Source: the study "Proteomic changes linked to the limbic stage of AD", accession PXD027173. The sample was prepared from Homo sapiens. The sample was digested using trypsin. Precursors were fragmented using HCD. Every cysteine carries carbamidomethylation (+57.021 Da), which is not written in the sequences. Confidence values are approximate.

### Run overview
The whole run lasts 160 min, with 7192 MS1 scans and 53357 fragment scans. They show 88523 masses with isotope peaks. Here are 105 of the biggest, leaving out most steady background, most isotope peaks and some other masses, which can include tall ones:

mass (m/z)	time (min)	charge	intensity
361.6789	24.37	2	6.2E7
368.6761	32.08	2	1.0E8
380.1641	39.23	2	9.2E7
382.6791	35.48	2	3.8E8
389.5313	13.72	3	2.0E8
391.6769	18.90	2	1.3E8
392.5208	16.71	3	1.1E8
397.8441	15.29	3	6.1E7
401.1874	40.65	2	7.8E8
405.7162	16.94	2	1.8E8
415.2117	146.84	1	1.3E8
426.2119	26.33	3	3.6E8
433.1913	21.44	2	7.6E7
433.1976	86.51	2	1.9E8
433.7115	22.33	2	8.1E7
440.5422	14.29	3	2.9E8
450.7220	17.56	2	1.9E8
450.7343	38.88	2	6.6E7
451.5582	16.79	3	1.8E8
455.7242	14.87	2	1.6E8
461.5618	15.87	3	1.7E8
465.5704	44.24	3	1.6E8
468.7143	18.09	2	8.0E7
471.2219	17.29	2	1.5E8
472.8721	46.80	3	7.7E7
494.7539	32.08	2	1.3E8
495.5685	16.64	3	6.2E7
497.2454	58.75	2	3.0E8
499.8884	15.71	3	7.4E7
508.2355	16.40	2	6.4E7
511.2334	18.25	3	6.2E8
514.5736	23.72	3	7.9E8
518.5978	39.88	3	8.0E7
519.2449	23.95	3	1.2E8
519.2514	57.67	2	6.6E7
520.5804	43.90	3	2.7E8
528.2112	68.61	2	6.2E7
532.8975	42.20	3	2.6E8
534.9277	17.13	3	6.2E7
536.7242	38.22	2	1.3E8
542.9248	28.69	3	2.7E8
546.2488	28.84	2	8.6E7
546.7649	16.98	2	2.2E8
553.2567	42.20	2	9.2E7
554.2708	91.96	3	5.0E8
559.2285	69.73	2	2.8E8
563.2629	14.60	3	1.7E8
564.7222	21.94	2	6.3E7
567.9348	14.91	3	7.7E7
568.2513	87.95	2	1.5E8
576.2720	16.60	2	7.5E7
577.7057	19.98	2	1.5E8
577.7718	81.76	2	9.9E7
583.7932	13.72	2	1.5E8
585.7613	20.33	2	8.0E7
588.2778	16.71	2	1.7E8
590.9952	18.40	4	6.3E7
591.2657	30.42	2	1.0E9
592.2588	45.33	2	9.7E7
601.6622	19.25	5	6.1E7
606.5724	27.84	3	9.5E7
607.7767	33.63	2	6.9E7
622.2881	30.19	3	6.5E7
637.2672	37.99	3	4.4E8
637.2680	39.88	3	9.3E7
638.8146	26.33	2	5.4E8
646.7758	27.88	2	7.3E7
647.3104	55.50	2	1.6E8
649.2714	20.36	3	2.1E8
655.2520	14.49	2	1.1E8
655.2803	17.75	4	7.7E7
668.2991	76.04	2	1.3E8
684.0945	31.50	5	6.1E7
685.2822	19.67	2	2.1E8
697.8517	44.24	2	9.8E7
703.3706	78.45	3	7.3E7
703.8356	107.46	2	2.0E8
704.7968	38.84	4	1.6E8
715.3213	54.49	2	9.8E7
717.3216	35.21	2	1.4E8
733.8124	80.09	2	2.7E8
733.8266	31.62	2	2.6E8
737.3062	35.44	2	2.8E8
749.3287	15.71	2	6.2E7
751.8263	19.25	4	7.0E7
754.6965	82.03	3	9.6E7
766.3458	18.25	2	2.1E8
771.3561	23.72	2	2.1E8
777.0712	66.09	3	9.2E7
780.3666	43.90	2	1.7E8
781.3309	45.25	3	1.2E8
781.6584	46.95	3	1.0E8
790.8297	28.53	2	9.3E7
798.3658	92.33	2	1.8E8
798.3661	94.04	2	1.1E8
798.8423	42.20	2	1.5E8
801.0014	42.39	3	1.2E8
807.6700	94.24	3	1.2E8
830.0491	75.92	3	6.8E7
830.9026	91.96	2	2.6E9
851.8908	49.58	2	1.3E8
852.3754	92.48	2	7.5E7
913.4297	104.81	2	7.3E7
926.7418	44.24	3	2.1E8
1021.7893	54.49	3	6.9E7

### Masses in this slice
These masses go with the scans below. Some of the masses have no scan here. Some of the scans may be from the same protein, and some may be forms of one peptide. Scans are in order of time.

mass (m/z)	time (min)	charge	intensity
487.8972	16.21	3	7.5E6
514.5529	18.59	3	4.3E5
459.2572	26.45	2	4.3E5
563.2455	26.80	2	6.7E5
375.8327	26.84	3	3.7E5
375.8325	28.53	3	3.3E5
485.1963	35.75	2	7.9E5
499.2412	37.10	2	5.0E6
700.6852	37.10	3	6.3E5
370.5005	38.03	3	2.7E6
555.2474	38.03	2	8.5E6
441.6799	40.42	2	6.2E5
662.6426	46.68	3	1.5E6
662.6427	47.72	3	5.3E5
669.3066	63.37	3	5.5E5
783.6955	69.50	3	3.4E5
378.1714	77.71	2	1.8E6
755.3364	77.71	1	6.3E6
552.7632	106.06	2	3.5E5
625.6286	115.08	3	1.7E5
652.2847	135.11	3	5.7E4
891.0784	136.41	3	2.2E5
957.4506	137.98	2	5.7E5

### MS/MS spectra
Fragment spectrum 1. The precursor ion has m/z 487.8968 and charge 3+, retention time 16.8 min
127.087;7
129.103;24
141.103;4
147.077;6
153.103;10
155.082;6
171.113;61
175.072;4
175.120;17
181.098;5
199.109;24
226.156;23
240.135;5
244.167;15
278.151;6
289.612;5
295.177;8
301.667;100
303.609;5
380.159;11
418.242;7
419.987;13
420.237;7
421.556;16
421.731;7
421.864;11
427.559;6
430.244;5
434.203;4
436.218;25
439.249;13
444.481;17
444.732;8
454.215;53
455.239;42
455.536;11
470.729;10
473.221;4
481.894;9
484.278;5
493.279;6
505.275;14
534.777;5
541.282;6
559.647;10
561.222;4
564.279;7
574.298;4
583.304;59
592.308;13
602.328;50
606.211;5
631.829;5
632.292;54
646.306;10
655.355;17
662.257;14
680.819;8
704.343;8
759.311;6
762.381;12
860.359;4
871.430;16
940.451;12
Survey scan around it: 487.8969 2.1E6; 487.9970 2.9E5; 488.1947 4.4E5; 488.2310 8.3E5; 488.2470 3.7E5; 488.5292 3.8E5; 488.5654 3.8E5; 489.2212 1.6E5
Best hit: TPPKS[Phospho]PGDPSKDR (very high, 99%)
Peak annotations: int PG-CO 127.087 | int PG 155.082 | a2 171.113 | y1 175.120 | b2-H2O 181.098 | b2 199.109 | int PK 226.156 | b3-H2O 278.151 | y5^2 301.667 | y3 418.242 | y11^3 421.864 | y8^2 436.218 | y12^3 454.215 | parent-H3PO4^3 455.239 | y9-H3PO4^2 470.729 | parent-H2O^3 481.894 | b5-H3PO4 493.279 | y4 505.275 | y10-H3PO4^2 534.777 | y11-H3PO4^2 583.304 | y5 602.328 | y12-H3PO4^2 631.829 | y11^2 632.292 | int PKS[Phospho]PGD 662.257 | y12^2 680.819 | b8-H3PO4 762.381 | b8 860.359 | y8 871.430 | y9-H3PO4 940.451

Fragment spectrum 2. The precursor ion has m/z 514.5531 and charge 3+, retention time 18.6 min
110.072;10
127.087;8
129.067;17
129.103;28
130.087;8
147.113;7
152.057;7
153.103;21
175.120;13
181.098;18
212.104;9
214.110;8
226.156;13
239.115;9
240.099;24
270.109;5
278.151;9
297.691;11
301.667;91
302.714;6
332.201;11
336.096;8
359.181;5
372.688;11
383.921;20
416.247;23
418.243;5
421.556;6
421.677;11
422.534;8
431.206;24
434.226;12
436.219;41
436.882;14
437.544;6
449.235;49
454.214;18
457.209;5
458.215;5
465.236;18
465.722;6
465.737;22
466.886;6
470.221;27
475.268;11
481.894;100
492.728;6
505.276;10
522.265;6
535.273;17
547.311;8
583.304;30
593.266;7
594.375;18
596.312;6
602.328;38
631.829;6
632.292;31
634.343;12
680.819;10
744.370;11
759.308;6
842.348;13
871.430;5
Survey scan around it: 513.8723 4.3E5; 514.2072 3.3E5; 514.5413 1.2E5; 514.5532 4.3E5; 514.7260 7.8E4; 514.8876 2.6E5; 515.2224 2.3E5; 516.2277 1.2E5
Compared with scan 1, this peptide measures about 79.97 Da heavier. Recurring here: that scan's y4, y5, y5^2, y8, y8^2, y11^2, y12^2 and y12^3.
Best hit: T[Phospho]PPKS[Phospho]PGDPSKDR (very high, 99%)
Peak annotations: y1 175.120 | b2-H3PO4 181.098 | int PK 226.156 | int PGD 270.109 | b3-H3PO4 278.151 | y5^2 301.667 | y6^2 359.181 | y3 418.243 | b8-H3PO4^2 421.677 | y8^2 436.219 | y12^3 454.214 | parent-H3PO4^3 481.894 | y4 505.276 | y11-H3PO4^2 583.304 | y5 602.328 | y12-H3PO4^2 631.829 | y11^2 632.292 | y12^2 680.819 | b8-H3PO4 842.348 | y8 871.430

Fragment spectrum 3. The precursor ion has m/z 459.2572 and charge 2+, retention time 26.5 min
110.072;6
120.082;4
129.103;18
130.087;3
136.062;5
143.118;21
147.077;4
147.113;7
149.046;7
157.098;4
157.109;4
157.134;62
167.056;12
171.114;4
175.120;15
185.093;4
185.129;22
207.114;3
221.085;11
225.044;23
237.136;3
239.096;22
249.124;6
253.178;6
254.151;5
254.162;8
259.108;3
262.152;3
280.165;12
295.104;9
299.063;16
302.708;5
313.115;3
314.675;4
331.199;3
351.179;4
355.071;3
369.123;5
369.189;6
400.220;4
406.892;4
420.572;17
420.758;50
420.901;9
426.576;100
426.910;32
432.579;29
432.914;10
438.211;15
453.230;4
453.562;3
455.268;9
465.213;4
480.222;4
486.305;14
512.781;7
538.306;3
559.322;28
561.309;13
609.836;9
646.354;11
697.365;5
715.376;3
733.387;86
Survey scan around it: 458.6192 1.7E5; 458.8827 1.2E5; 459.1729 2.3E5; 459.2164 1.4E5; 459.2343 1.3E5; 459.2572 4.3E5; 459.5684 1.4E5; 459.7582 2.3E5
Best hit: AISSPTVSR (very high, 99%)
Peak annotations: y1-H2O 157.109 | a2 157.134 | y1 175.120 | b2 185.129 | b3-H2O 254.151 | y2 262.152 | y5^2 280.165 | y6-H2O^2 314.675 | y5 559.322 | y6 646.354 | y7-H2O 715.376 | y7 733.387

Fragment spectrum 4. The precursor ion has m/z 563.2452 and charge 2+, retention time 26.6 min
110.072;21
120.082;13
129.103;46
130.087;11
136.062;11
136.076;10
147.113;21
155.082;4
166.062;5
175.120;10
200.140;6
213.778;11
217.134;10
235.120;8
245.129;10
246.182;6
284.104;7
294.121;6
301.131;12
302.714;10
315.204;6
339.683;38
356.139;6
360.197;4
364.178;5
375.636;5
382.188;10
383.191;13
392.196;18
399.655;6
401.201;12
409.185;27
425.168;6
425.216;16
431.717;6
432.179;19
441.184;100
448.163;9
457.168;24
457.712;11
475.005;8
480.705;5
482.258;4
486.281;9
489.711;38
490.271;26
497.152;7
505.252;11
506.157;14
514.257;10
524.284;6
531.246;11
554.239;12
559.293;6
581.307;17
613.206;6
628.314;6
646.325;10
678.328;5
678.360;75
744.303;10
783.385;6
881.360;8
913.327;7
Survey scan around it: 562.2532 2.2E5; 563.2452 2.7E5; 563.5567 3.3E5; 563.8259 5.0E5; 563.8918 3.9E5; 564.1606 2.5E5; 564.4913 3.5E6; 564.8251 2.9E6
Best hit: FPHSS[Phospho]PM[Oxidation]VK (high, 85%); else FPHS[Phospho]SPM[Oxidation]VK (very low, 10%)
Peak annotations (top candidate): immonium H 110.072 | immonium F 120.082 | y1-H2O 129.103 | y1-NH3 130.087 | y1 147.113 | a2 217.134 | int PH 235.120 | b2 245.129 | y2 246.182 | b3-H2O 364.178 | b3 382.188 | y7-H3PO4^2 392.196 | y7-CH4SO^2 409.185 | y7-H2O^2 432.179 | y7^2 441.184 | y8-CH4SO^2 457.712 | y8-H2O^2 480.705 | y8^2 489.711 | y4 490.271 | parent-H3PO4^2 514.257 | parent-CH4SO^2 531.246 | parent-H2O^2 554.239 | y5-H3PO4 559.293 | y6-H3PO4 646.325 | y6 744.303 | y7-H3PO4 783.385 | y7 881.360

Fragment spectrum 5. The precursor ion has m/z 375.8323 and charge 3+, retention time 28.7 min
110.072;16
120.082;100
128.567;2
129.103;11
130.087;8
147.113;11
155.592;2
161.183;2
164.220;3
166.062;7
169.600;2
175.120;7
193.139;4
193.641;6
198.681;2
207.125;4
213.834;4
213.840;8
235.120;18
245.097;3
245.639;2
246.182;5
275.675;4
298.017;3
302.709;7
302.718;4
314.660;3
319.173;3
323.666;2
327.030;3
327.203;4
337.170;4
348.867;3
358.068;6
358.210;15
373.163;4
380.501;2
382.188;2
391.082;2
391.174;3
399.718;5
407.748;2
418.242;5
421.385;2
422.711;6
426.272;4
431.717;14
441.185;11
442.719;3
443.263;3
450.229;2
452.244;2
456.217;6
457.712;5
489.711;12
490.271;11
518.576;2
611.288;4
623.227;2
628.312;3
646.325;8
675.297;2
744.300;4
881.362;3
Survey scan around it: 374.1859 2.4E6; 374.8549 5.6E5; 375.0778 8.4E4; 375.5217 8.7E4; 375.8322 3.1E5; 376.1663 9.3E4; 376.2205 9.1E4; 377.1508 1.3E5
Same neutral mass as scan 4, in a different charge state, but 2 min later. Recurring here: that scan's b3, y1, y2, y4, y6, y7, y7^2 and y8^2.
Best hit: FPHSS[Phospho]PM[Oxidation]VK (high, 90%); else FPHS[Phospho]SPM[Oxidation]VK (very low, 10%)
Peak annotations (top candidate): immonium H 110.072 | immonium F 120.082 | y1-H2O 129.103 | y1-NH3 130.087 | y1 147.113 | int PH-CO 207.125 | int PH 235.120 | int PM[Oxidation] 245.097 | y4^2 245.639 | y2 246.182 | y6-H3PO4^2 323.666 | b3 382.188 | y4-CH4SO 426.272 | y7^2 441.185 | y8-CH4SO^2 457.712 | y8^2 489.711 | y4 490.271 | y6-H3PO4 646.325 | y6 744.300 | y7 881.362

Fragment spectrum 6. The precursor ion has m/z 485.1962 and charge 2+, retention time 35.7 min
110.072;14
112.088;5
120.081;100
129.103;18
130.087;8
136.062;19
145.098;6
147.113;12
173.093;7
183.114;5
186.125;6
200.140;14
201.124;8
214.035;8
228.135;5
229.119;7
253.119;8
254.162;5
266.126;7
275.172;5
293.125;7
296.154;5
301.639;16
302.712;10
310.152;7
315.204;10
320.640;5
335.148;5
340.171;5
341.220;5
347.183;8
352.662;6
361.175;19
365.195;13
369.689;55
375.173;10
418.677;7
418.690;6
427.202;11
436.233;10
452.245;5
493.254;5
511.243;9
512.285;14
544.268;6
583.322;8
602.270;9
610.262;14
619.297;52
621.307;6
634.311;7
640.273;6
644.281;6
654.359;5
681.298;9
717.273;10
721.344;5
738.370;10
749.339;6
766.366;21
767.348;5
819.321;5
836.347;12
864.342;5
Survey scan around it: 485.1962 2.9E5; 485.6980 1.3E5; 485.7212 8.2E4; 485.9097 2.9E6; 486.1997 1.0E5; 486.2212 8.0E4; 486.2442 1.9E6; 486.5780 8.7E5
Best hit: NLHQS[Phospho]GFS (very high, 98%)
Peak annotations: immonium H 110.072 | immonium F 120.081 | a2 200.140 | b2 228.135 | y2 253.119 | b6-H3PO4^2 310.152 | b3-H2O 347.183 | b3 365.195 | b4 493.254 | b6-H3PO4 619.297 | y6-H3PO4 644.281 | b6 717.273 | b7-H3PO4 766.366 | a7 836.347 | b7 864.342

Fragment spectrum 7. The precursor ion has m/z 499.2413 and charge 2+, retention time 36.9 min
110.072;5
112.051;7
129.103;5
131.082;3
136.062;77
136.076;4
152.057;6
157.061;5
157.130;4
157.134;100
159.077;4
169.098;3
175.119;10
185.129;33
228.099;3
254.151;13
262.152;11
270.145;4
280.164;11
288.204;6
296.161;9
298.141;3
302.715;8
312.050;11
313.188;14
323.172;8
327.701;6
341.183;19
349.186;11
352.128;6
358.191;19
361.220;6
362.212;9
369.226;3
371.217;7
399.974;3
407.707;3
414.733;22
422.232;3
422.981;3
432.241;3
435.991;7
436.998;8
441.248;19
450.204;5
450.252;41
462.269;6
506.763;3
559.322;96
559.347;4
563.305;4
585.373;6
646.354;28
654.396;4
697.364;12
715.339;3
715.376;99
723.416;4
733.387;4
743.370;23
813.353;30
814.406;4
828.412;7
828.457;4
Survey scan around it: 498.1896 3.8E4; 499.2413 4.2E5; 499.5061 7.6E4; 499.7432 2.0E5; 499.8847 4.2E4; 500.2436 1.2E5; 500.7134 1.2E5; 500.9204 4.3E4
Compared with scan 3, this peptide measures about 79.97 Da heavier. Recurring here: that scan's b2, y1, y2, y5, y5^2 and y6. Moved by the same mass: that scan's y7 to 813.353.
Best hit: AIS[Phospho]SPTVSR (very high, 99%)
Peak annotations: a2 157.134 | y1 175.119 | b2 185.129 | b3-H3PO4 254.151 | y2 262.152 | y5^2 280.164 | b4-H3PO4 341.183 | b3 352.128 | y7-H3PO4^2 358.191 | y3 361.220 | y8-H3PO4^2 414.733 | parent-H3PO4^2 450.252 | y4 462.269 | y5 559.322 | y6 646.354 | y7-H3PO4 715.376 | y7 813.353 | y8-H3PO4 828.457

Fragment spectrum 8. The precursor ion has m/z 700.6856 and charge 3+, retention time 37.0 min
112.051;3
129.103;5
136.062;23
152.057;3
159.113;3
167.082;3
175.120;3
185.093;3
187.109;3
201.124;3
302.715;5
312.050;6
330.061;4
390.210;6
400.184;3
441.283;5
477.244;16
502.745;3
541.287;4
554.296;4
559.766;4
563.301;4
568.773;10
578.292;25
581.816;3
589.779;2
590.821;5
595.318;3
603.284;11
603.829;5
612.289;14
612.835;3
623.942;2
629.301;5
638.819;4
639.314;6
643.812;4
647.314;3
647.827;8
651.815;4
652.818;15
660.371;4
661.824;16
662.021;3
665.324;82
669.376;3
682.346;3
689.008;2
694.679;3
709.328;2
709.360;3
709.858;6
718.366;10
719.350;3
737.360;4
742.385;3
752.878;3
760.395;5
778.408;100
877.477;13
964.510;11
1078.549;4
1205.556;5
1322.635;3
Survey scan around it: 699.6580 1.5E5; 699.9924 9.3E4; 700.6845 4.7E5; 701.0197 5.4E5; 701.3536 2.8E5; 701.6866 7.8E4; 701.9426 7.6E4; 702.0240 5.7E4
Best hit: KKTT[Phospho]PTPSTNSVLSTSTNR (moderate, 65%); else KKT[Phospho]TPTPSTNSVLSTSTNR (very low, 20%); else KKTTPT[Phospho]PSTNSVLSTSTNR (very low, 15%)
Peak annotations (top candidate): b2^2 129.103 | int SV-CO 159.113 | int PS-H2O 167.082 | y1 175.120 | int PS 185.093 | int SV 187.109 | int LS 201.124 | y3 390.210 | int PSTN 400.184 | b4-H3PO4 441.283 | y4 477.244 | b9-H2O^2 502.745 | b10-H2O^2 559.766 | b11-H3PO4^2 563.301 | b10^2 568.773 | y5 578.292 | b11-H2O^2 603.284 | b11^2 612.289 | b12-H3PO4^2 612.835 | y6-H2O 647.314 | b12-H2O^2 652.818 | b12^2 661.824 | y6 665.324 | b13-H3PO4^2 669.376 | y13^2 682.346 | parent-H2O^3 694.679 | b13-H2O^2 709.360 | b13-NH3^2 709.858 | b13^2 718.366 | b6-H2O 719.350 | b6 737.360 | b14-H2O^2 752.878 | y7-H2O 760.395 | y7 778.408 | y8 877.477 | y9 964.510 | y10 1078.549 | b11-H2O 1205.556 | b12 1322.635

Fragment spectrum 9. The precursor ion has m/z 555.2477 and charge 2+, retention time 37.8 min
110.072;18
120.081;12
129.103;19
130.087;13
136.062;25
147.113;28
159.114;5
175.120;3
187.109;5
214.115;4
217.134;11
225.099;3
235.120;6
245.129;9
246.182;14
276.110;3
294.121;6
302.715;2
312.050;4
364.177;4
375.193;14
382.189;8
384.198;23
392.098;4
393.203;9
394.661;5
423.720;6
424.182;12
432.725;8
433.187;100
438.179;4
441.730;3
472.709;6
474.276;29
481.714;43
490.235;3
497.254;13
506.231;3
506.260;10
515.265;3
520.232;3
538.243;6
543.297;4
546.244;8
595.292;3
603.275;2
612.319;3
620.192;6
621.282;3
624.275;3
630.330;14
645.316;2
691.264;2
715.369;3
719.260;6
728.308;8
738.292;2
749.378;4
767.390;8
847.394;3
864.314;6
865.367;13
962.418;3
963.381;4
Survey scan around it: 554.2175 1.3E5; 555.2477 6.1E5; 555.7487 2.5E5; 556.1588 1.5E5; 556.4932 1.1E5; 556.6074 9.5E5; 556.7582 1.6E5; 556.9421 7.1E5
Relative to scan 5, the neutral mass is about 15.99 Da lighter. Recurring here: scan 5's b3, y1 and y2. Moved by the same mass, divided by the ion's charge: scan 5's y4 to 474.276, y6 to 728.308, y7 to 865.367, y7^2 to 433.187, y8^2 to 481.714.
Best hit: FPHSS[Phospho]PMVK (high, 90%); else FPHS[Phospho]SPMVK (very low, 5%)
Peak annotations (top candidate): immonium H 110.072 | immonium F 120.081 | y1-H2O 129.103 | y1-NH3 130.087 | y1 147.113 | a2 217.134 | int HS 225.099 | int PH 235.120 | b2 245.129 | y2 246.182 | b3-H2O 364.177 | b3 382.189 | y7-H3PO4^2 384.198 | int HSS[Phospho] 392.098 | y7-H2O^2 424.182 | y8-H3PO4^2 432.725 | y7^2 433.187 | y8-H2O^2 472.709 | y4 474.276 | y8^2 481.714 | parent-H3PO4^2 506.260 | b5-H3PO4 538.243 | y5-H3PO4 543.297 | parent-H2O^2 546.244 | y6-H3PO4 630.330 | y6 728.308 | y7-H3PO4 767.390 | b7 864.314 | y7 865.367 | y8 962.418 | b8 963.381

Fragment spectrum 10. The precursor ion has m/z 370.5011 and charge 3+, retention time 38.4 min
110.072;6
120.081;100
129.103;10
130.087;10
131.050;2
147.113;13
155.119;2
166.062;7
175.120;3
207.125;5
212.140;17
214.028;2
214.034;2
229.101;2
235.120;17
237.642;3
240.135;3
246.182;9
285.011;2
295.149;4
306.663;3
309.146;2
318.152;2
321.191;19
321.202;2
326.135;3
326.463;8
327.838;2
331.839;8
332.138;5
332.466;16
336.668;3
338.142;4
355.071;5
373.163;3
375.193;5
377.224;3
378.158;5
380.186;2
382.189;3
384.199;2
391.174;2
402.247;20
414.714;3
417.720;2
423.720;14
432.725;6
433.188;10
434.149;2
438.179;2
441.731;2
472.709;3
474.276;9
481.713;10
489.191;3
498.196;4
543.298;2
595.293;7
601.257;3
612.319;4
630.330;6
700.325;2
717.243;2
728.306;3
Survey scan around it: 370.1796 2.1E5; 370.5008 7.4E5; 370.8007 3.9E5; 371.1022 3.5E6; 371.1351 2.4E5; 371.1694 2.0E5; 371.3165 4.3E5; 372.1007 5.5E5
The same neutral mass as scan 9, at another charge. Shared peaks include scan 9's b3, y1, y2, y4, y6, y7^2 and y8^2.
Best hit: FPHSS[Phospho]PMVK (high, 85%); else FPHS[Phospho]SPMVK (very low, 10%)
Peak annotations (top candidate): immonium H 110.072 | immonium F 120.081 | y1-H2O 129.103 | y1-NH3 130.087 | y1 147.113 | int PH-CO 207.125 | int PM 229.101 | int PH 235.120 | y4^2 237.642 | y2 246.182 | b6-H3PO4^2 318.152 | y3 377.224 | b3 382.189 | y7-H3PO4^2 384.199 | y8-H3PO4^2 432.725 | y7^2 433.188 | y8-H2O^2 472.709 | y4 474.276 | y8^2 481.713 | y5-H3PO4 543.298 | y6-H3PO4 630.330 | int PHSS[Phospho]PM 717.243 | y6 728.306

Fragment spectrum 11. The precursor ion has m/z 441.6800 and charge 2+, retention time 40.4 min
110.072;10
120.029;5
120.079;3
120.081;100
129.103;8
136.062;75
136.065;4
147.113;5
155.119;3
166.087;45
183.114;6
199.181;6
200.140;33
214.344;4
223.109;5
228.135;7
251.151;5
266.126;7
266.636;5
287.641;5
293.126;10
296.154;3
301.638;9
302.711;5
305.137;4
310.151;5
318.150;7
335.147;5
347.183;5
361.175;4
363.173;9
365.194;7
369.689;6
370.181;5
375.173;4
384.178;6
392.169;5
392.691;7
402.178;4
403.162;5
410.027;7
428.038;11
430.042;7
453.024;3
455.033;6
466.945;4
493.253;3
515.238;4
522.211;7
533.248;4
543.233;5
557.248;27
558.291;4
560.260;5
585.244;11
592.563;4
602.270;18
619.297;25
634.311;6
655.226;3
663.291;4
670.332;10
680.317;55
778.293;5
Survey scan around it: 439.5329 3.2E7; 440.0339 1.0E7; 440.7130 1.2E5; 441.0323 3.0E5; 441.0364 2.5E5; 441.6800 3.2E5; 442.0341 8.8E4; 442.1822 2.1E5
Against scan 6, this peptide measures about 87.03 Da lighter. Shared peaks include that scan's b2, b3 and b4. Moved by the same mass: that scan's y2 to 166.087 (y1 here).
Best hit: NLHQS[Phospho]GF (very high, 99%)
Peak annotations: immonium H 110.072 | immonium F 120.081 | y1 166.087 | a2 200.140 | y2 223.109 | b2 228.135 | int LH 251.151 | int HQ 266.126 | b6-H3PO4^2 310.151 | b3-H2O 347.183 | b3 365.194 | parent-H3PO4^2 392.691 | b4 493.253 | y5-H3PO4 557.248 | b6-H3PO4 619.297 | y5 655.226 | y6-H3PO4 670.332

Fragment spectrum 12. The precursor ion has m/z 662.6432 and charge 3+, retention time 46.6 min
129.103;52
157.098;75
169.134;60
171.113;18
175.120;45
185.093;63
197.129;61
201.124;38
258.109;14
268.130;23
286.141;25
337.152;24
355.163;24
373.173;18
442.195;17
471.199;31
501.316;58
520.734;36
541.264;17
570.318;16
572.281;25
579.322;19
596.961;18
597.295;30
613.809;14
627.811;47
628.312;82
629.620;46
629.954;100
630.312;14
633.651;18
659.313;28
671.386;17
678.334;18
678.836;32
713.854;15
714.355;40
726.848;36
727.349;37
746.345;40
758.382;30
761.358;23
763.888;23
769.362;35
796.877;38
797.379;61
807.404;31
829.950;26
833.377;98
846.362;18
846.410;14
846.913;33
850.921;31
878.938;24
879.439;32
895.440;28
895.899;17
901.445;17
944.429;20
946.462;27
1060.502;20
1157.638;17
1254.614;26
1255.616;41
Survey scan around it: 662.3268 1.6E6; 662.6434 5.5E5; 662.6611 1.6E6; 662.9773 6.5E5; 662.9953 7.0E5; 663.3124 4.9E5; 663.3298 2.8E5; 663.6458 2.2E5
Best hit: VPVAS[Phospho]PSAHNISSSGGAPDR (very high, 98%)
Peak annotations: a2 169.134 | y1 175.120 | b2 197.129 | b10^2 520.734 | y6 572.281 | y19^3 629.620 | y19^3 isotope 629.954 | y7 659.313 | y15^2 726.848 | y15^2 isotope 727.349 | y8 746.345 | y16-H3PO4^2 761.358 | y17-H3PO4^2 796.877 | y17-H3PO4^2 isotope 797.379 | y9 833.377 | y18-H3PO4^2 846.410 | y10 946.462 | y11 1060.502

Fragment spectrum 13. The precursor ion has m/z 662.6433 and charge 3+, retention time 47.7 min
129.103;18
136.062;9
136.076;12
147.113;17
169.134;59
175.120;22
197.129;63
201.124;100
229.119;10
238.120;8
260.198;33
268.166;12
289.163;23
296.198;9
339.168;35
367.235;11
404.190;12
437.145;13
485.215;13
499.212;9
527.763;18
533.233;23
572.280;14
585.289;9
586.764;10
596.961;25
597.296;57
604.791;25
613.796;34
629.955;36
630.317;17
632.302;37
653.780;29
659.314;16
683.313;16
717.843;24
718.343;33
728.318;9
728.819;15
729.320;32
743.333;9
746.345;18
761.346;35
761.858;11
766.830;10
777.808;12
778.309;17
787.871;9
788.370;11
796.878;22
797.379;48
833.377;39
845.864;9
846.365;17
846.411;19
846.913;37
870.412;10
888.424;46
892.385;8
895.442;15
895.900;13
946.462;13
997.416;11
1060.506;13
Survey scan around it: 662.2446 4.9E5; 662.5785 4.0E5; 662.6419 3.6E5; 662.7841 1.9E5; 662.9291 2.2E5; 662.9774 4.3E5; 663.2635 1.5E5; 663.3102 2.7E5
Same precursor as scan 12. A modification may sit on another residue here, which would move the fragments between the two sites. Shared peaks include scan 12's b2, y1, y6, y7, y8, y9, y10 and y11.
Best hit: VPVASPS[Phospho]AHNISSSGGAPDR (very high, 98%)
Peak annotations: a2 169.134 | y1 175.120 | b2 197.129 | int PVA 268.166 | b3 296.198 | b4 367.235 | y6 572.280 | y7 659.314 | y15-H3PO4^2 717.843 | y15-H3PO4^2 isotope 718.343 | y8-NH3 729.320 | y8 746.345 | y15^2 766.830 | y17-H3PO4^2 796.878 | y9 833.377 | y17^2 845.864 | y17^2 isotope 846.365 | y18-H3PO4^2 846.411 | y18-H3PO4^2 isotope 846.913 | y10 946.462 | y11 1060.506

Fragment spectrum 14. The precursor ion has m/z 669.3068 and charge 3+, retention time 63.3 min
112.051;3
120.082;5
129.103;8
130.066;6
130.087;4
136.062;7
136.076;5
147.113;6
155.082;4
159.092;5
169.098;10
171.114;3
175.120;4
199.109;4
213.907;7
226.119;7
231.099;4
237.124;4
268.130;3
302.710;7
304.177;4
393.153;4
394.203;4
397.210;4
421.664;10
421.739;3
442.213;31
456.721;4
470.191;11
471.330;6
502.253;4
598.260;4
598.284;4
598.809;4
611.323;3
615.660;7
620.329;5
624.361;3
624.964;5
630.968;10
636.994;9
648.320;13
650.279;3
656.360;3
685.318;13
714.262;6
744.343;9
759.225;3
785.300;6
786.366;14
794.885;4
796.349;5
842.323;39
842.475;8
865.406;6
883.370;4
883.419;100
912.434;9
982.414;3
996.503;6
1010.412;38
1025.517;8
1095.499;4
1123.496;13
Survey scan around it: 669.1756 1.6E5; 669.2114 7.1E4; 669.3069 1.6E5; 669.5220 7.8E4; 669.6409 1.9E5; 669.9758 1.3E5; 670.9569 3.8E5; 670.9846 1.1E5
Best hit: RFS[Phospho]DQAGPAIPTSNSYSK (very high, 99%)
Peak annotations: immonium F 120.082 | y1-H2O 129.103 | y1-NH3 130.087 | immonium Y 136.076 | y1 147.113 | int GP 155.082 | int PA 169.098 | y3^2 199.109 | int AGP 226.119 | b2 304.177 | b6^2 393.153 | y3 397.210 | b7^2 421.664 | y8^2 442.213 | b9-H3PO4^2 456.721 | b8^2 470.191 | y5 598.284 | int PTSNSY 650.279 | y6 685.318 | b5 714.262 | b7-H3PO4 744.343 | b6 785.300 | y7 786.366 | b15-H2O^2 796.349 | b7 842.323 | y8-H2O 865.406 | y8 883.419 | b9-H3PO4 912.434 | a9 982.414 | y9 996.503 | b9 1010.412 | b10-H3PO4 1025.517 | a10 1095.499 | b10 1123.496

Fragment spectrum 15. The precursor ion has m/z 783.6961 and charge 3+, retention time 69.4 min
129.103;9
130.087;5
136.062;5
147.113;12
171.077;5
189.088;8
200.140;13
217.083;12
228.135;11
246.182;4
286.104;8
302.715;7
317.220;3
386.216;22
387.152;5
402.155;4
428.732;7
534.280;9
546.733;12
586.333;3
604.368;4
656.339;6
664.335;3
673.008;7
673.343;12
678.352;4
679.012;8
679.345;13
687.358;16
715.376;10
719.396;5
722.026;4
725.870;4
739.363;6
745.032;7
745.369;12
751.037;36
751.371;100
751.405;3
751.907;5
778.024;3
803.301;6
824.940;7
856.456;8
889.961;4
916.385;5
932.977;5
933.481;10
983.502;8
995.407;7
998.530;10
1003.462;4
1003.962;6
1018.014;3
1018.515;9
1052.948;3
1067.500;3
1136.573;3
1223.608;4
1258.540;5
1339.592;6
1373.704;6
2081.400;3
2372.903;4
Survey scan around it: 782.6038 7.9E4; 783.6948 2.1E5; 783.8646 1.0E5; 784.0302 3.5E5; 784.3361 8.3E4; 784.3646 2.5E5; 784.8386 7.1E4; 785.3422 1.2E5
Best hit: SES[Phospho]TSEFKPGYSLHDTSVAVK (high, 95%)
Peak annotations: y1-H2O 129.103 | y1-NH3 130.087 | y1 147.113 | a2 189.088 | b2 217.083 | y2 246.182 | b3-H3PO4 286.104 | y3 317.220 | b4-H3PO4 387.152 | y8^2 428.732 | y6 604.368 | y13-H2O^2 678.352 | y13^2 687.358 | y7 719.396 | parent-H3PO4^3 751.037 | y14^2 751.405 | y14^2 isotope 751.907 | parent-NH3^3 778.024 | y15^2 824.940 | y8 856.456 | y17^2 932.977 | y17^2 isotope 933.481 | y18^2 983.502 | b19-H3PO4^2 1003.462 | b19-H3PO4^2 isotope 1003.962 | y19-H3PO4^2 1018.014 | y13 1373.704

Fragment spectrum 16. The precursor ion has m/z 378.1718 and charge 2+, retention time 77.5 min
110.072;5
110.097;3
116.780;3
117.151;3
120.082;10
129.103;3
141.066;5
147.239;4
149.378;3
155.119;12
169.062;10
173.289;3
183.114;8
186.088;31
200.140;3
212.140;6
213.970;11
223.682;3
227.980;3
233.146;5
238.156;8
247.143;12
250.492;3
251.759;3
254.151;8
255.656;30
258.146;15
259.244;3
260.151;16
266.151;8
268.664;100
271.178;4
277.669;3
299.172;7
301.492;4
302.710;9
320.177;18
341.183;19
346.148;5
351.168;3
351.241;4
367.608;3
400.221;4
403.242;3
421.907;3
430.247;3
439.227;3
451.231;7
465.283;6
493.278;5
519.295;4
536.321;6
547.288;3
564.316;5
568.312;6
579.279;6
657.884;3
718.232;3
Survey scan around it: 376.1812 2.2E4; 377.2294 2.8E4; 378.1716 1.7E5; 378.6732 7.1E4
Best hit: ANITS[Phospho]LG (high, 90%)
Peak annotations: b2-NH3 169.062 | b2 186.088 | y3-H3PO4 258.146 | a3 271.178 | b3 299.172 | b4 400.221

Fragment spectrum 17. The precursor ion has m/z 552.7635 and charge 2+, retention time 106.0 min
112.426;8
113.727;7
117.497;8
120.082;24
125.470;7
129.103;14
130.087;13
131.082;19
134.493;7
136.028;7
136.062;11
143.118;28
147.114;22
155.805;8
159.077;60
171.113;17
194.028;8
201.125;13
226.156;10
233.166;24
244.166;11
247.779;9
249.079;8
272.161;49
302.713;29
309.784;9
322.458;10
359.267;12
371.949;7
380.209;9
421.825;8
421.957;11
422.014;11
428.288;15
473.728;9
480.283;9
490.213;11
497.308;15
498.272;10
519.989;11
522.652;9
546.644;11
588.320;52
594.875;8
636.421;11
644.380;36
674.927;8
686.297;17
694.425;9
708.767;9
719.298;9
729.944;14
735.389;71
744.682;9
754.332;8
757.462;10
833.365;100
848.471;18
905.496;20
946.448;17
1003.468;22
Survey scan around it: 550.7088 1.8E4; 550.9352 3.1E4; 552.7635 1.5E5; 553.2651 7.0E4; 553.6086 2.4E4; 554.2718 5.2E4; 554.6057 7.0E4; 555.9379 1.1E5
Best hit: TGLFCS[Phospho]LVK (very high, 99%)
Peak annotations: immonium F 120.082 | y1-H2O 129.103 | y1-NH3 130.087 | a2 131.082 | int GL-CO 143.118 | y1 147.114 | b2 159.077 | int GL 171.113 | a3 244.166 | b3 272.161 | y3 359.267 | y4-H3PO4 428.288 | y7^2 473.728 | y5-H3PO4 588.320 | y5 686.297 | y6-H3PO4 735.389 | y6 833.365 | y7-H3PO4 848.471 | y8-H3PO4 905.496 | y7 946.448 | y8 1003.468

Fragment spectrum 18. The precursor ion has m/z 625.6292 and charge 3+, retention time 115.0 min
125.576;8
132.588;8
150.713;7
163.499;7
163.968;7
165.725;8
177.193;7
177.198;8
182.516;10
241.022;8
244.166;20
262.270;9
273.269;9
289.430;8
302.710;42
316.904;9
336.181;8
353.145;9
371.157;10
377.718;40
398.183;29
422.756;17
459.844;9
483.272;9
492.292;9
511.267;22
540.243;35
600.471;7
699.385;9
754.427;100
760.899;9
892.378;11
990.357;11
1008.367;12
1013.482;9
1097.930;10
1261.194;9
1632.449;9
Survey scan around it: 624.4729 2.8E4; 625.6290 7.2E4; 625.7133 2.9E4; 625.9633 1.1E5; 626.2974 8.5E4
Best hit: SGSAS[Phospho]PAPGDTLPWNLPK (very low, 35%); else S[Phospho]GSASPAPGDTLPWNLPK (very low, 15%); else SGS[Phospho]ASPAPGDTLPWNLPK (very low, 5%)
Peak annotations (top candidate): y2 244.166 | int PGDT 371.157 | y6^2 377.718 | int PWN 398.183 | int LPWN 511.267 | b7-H3PO4 540.243 | y6 754.427 | b11-H2O 990.357 | b11 1008.367

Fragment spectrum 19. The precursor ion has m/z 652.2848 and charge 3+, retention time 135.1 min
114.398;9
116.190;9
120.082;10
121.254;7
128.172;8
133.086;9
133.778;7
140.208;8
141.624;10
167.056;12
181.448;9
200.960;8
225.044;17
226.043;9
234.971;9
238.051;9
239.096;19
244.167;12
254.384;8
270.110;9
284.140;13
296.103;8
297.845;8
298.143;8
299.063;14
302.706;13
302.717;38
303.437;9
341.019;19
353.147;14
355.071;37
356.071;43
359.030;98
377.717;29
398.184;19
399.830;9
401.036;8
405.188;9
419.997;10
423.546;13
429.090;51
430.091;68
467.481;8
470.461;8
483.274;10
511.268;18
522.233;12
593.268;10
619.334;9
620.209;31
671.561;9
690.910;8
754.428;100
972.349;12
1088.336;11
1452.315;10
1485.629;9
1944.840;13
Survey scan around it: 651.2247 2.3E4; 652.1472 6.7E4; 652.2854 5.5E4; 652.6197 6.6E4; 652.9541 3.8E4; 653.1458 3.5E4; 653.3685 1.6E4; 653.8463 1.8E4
Best hit: S[Phospho]GSAS[Phospho]PAPGDTLPWNLPK (low, 40%); else SGS[Phospho]AS[Phospho]PAPGDTLPWNLPK (very low, 15%); else S[Phospho]GS[Phospho]ASPAPGDTLPWNLPK (very low, 5%)
Peak annotations (top candidate): y2 244.167 | y6^2 377.717 | y11^2 619.334 | b7-H3PO4 620.209 | y6 754.428 | b11 1088.336

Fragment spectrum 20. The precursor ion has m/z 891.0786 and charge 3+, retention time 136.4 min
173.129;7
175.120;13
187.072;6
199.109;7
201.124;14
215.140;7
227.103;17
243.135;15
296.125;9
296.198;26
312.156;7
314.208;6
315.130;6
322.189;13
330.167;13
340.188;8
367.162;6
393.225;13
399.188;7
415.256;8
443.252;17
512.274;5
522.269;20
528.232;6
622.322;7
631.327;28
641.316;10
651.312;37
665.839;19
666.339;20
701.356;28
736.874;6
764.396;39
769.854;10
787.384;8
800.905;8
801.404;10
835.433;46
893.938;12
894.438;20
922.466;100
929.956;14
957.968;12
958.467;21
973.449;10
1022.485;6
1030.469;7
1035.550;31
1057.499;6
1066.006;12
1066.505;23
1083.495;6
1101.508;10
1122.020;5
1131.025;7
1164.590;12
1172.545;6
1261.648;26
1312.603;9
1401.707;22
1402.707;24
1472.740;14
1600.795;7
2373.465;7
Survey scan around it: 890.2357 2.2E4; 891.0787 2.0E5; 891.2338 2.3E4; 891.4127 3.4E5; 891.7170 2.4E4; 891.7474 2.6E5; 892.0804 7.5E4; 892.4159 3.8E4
Best hit: LSLESEGAGEGAAAS[Phospho]PELSALEEAFR (very high, 99%)
Peak annotations: a2 173.129 | y1 175.120 | int EG 187.072 | int PE-CO 199.109 | b2 201.124 | int LE-CO 215.140 | int PE 227.103 | int LE 243.135 | b3-H2O 296.198 | int SLE-H2O 312.156 | b3 314.208 | int EGAG 315.130 | y2 322.189 | int SLE 330.167 | int PEL 340.188 | y3 393.225 | a4 415.256 | b4 443.252 | b5-H2O 512.274 | y4 522.269 | y11-H2O^2 622.322 | y11^2 631.327 | b6-H2O 641.316 | y5 651.312 | y12-H3PO4^2 665.839 | y12-H3PO4^2 isotope 666.339 | y13-H3PO4^2 701.356 | y14-H3PO4^2 736.874 | y6 764.396 | b8 787.384 | y16-H3PO4^2 800.905 | y16-H3PO4^2 isotope 801.404 | y7 835.433 | y18-H3PO4^2 893.938 | y18-H3PO4^2 isotope 894.438 | y8 922.466 | y20-H3PO4^2 957.968 | y20-H3PO4^2 isotope 958.467 | b10 973.449 | y21-H3PO4^2 1022.485 | b11 1030.469 | y9 1035.550 | y22-H3PO4^2 1066.006 | y22-H3PO4^2 isotope 1066.505 | b12-H2O 1083.495 | b12 1101.508 | y10 1164.590 | b13 1172.545 | y11 1261.648 | b15-H3PO4 1312.603 | y13-H3PO4 1401.707 | y13-H3PO4 isotope 1402.707 | y14-H3PO4 1472.740 | y16-H3PO4 1600.795

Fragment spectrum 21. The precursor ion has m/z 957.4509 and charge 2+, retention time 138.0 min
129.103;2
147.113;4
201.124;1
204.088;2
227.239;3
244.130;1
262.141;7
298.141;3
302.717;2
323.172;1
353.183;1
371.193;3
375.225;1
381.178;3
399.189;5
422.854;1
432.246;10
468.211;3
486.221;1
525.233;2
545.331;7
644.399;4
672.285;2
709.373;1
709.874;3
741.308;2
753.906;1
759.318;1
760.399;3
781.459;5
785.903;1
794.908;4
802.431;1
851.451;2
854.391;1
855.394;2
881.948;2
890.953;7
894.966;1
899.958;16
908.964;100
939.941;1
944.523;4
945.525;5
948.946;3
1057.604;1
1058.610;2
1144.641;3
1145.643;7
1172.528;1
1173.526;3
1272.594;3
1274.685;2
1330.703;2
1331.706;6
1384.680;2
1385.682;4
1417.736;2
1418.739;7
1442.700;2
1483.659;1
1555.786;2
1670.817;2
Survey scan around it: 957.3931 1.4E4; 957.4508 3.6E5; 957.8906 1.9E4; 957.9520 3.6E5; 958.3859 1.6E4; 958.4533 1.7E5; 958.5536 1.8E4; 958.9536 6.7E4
Best hit: unknown

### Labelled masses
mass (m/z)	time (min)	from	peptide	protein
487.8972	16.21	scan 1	TPPKS[Phospho]PGDPSKDR	TPPP
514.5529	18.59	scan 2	T[Phospho]PPKS[Phospho]PGDPSKDR	TPPP
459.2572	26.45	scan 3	AISSPTVSR	TPPP
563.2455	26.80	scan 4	FPHSS[Phospho]PM[Oxidation]VK (site uncertain)	DGKB
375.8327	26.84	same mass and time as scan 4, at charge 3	FPHSS[Phospho]PM[Oxidation]VK (site uncertain)	DGKB
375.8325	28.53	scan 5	FPHSS[Phospho]PM[Oxidation]VK (site uncertain)	DGKB
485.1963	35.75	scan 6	NLHQS[Phospho]GFS	DPYSL2 (or a close relative)
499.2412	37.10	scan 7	AIS[Phospho]SPTVSR	TPPP
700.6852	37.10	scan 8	KKTT[Phospho]PTPSTNSVLSTSTNR (site uncertain)	MARK2
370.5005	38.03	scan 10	FPHSS[Phospho]PMVK (site uncertain)	DGKB
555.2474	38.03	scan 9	FPHSS[Phospho]PMVK (site uncertain)	DGKB
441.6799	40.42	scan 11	NLHQS[Phospho]GF	DPYSL2 (or a close relative)
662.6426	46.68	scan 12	VPVAS[Phospho]PSAHNISSSGGAPDR	MARK2
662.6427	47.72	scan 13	VPVASPS[Phospho]AHNISSSGGAPDR	MARK2
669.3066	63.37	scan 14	RFS[Phospho]DQAGPAIPTSNSYSK	a variant or close relative of MARK2
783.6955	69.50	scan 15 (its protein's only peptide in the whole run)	SES[Phospho]TSEFKPGYSLHDTSVAVK	GPR34 (rests on one peptide)
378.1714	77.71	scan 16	ANITS[Phospho]LG	DPYSL2
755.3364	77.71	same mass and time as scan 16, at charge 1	ANITS[Phospho]LG	DPYSL2
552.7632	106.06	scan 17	TGLFCS[Phospho]LVK	DGKB
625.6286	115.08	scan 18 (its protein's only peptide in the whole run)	SGSAS[Phospho]PAPGDTLPWNLPK (only a guess)	DST, if the peptide is right (rests on one peptide)
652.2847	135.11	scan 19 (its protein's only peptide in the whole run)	S[Phospho]GSAS[Phospho]PAPGDTLPWNLPK (only a guess)	DST, if the peptide is right (rests on one peptide)
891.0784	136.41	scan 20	LSLESEGAGEGAAAS[Phospho]PELSALEEAFR	TPPP
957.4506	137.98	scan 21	unknown	-

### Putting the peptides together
- Scans 1, 2, 3, 7 and 20: 3 peptides of Tubulin polymerization-promoting protein (TPPP, O94811). These scans cover residues 14-26, 31-56 and 157-165 of its 219 residues.
- Scans 4, 5, 9, 10 and 17: 2 peptides of Diacylglycerol kinase beta (DGKB, Q9Y6T7). These scans cover residues 91-99 and 788-796 of its 804 residues.
- Scans 6, 11 and 16: 3 peptides of Dihydropyrimidinase-related protein 2 (DPYSL2, Q16555). These scans cover residues 533-540 and 566-572 of its 572 residues. 2 of the peptides could also come from a close relative.
- Scans 8, 12, 13 and 14: 3 peptides of Serine/threonine-protein kinase MARK2 (MARK2, Q7KZI7) or of its close relatives.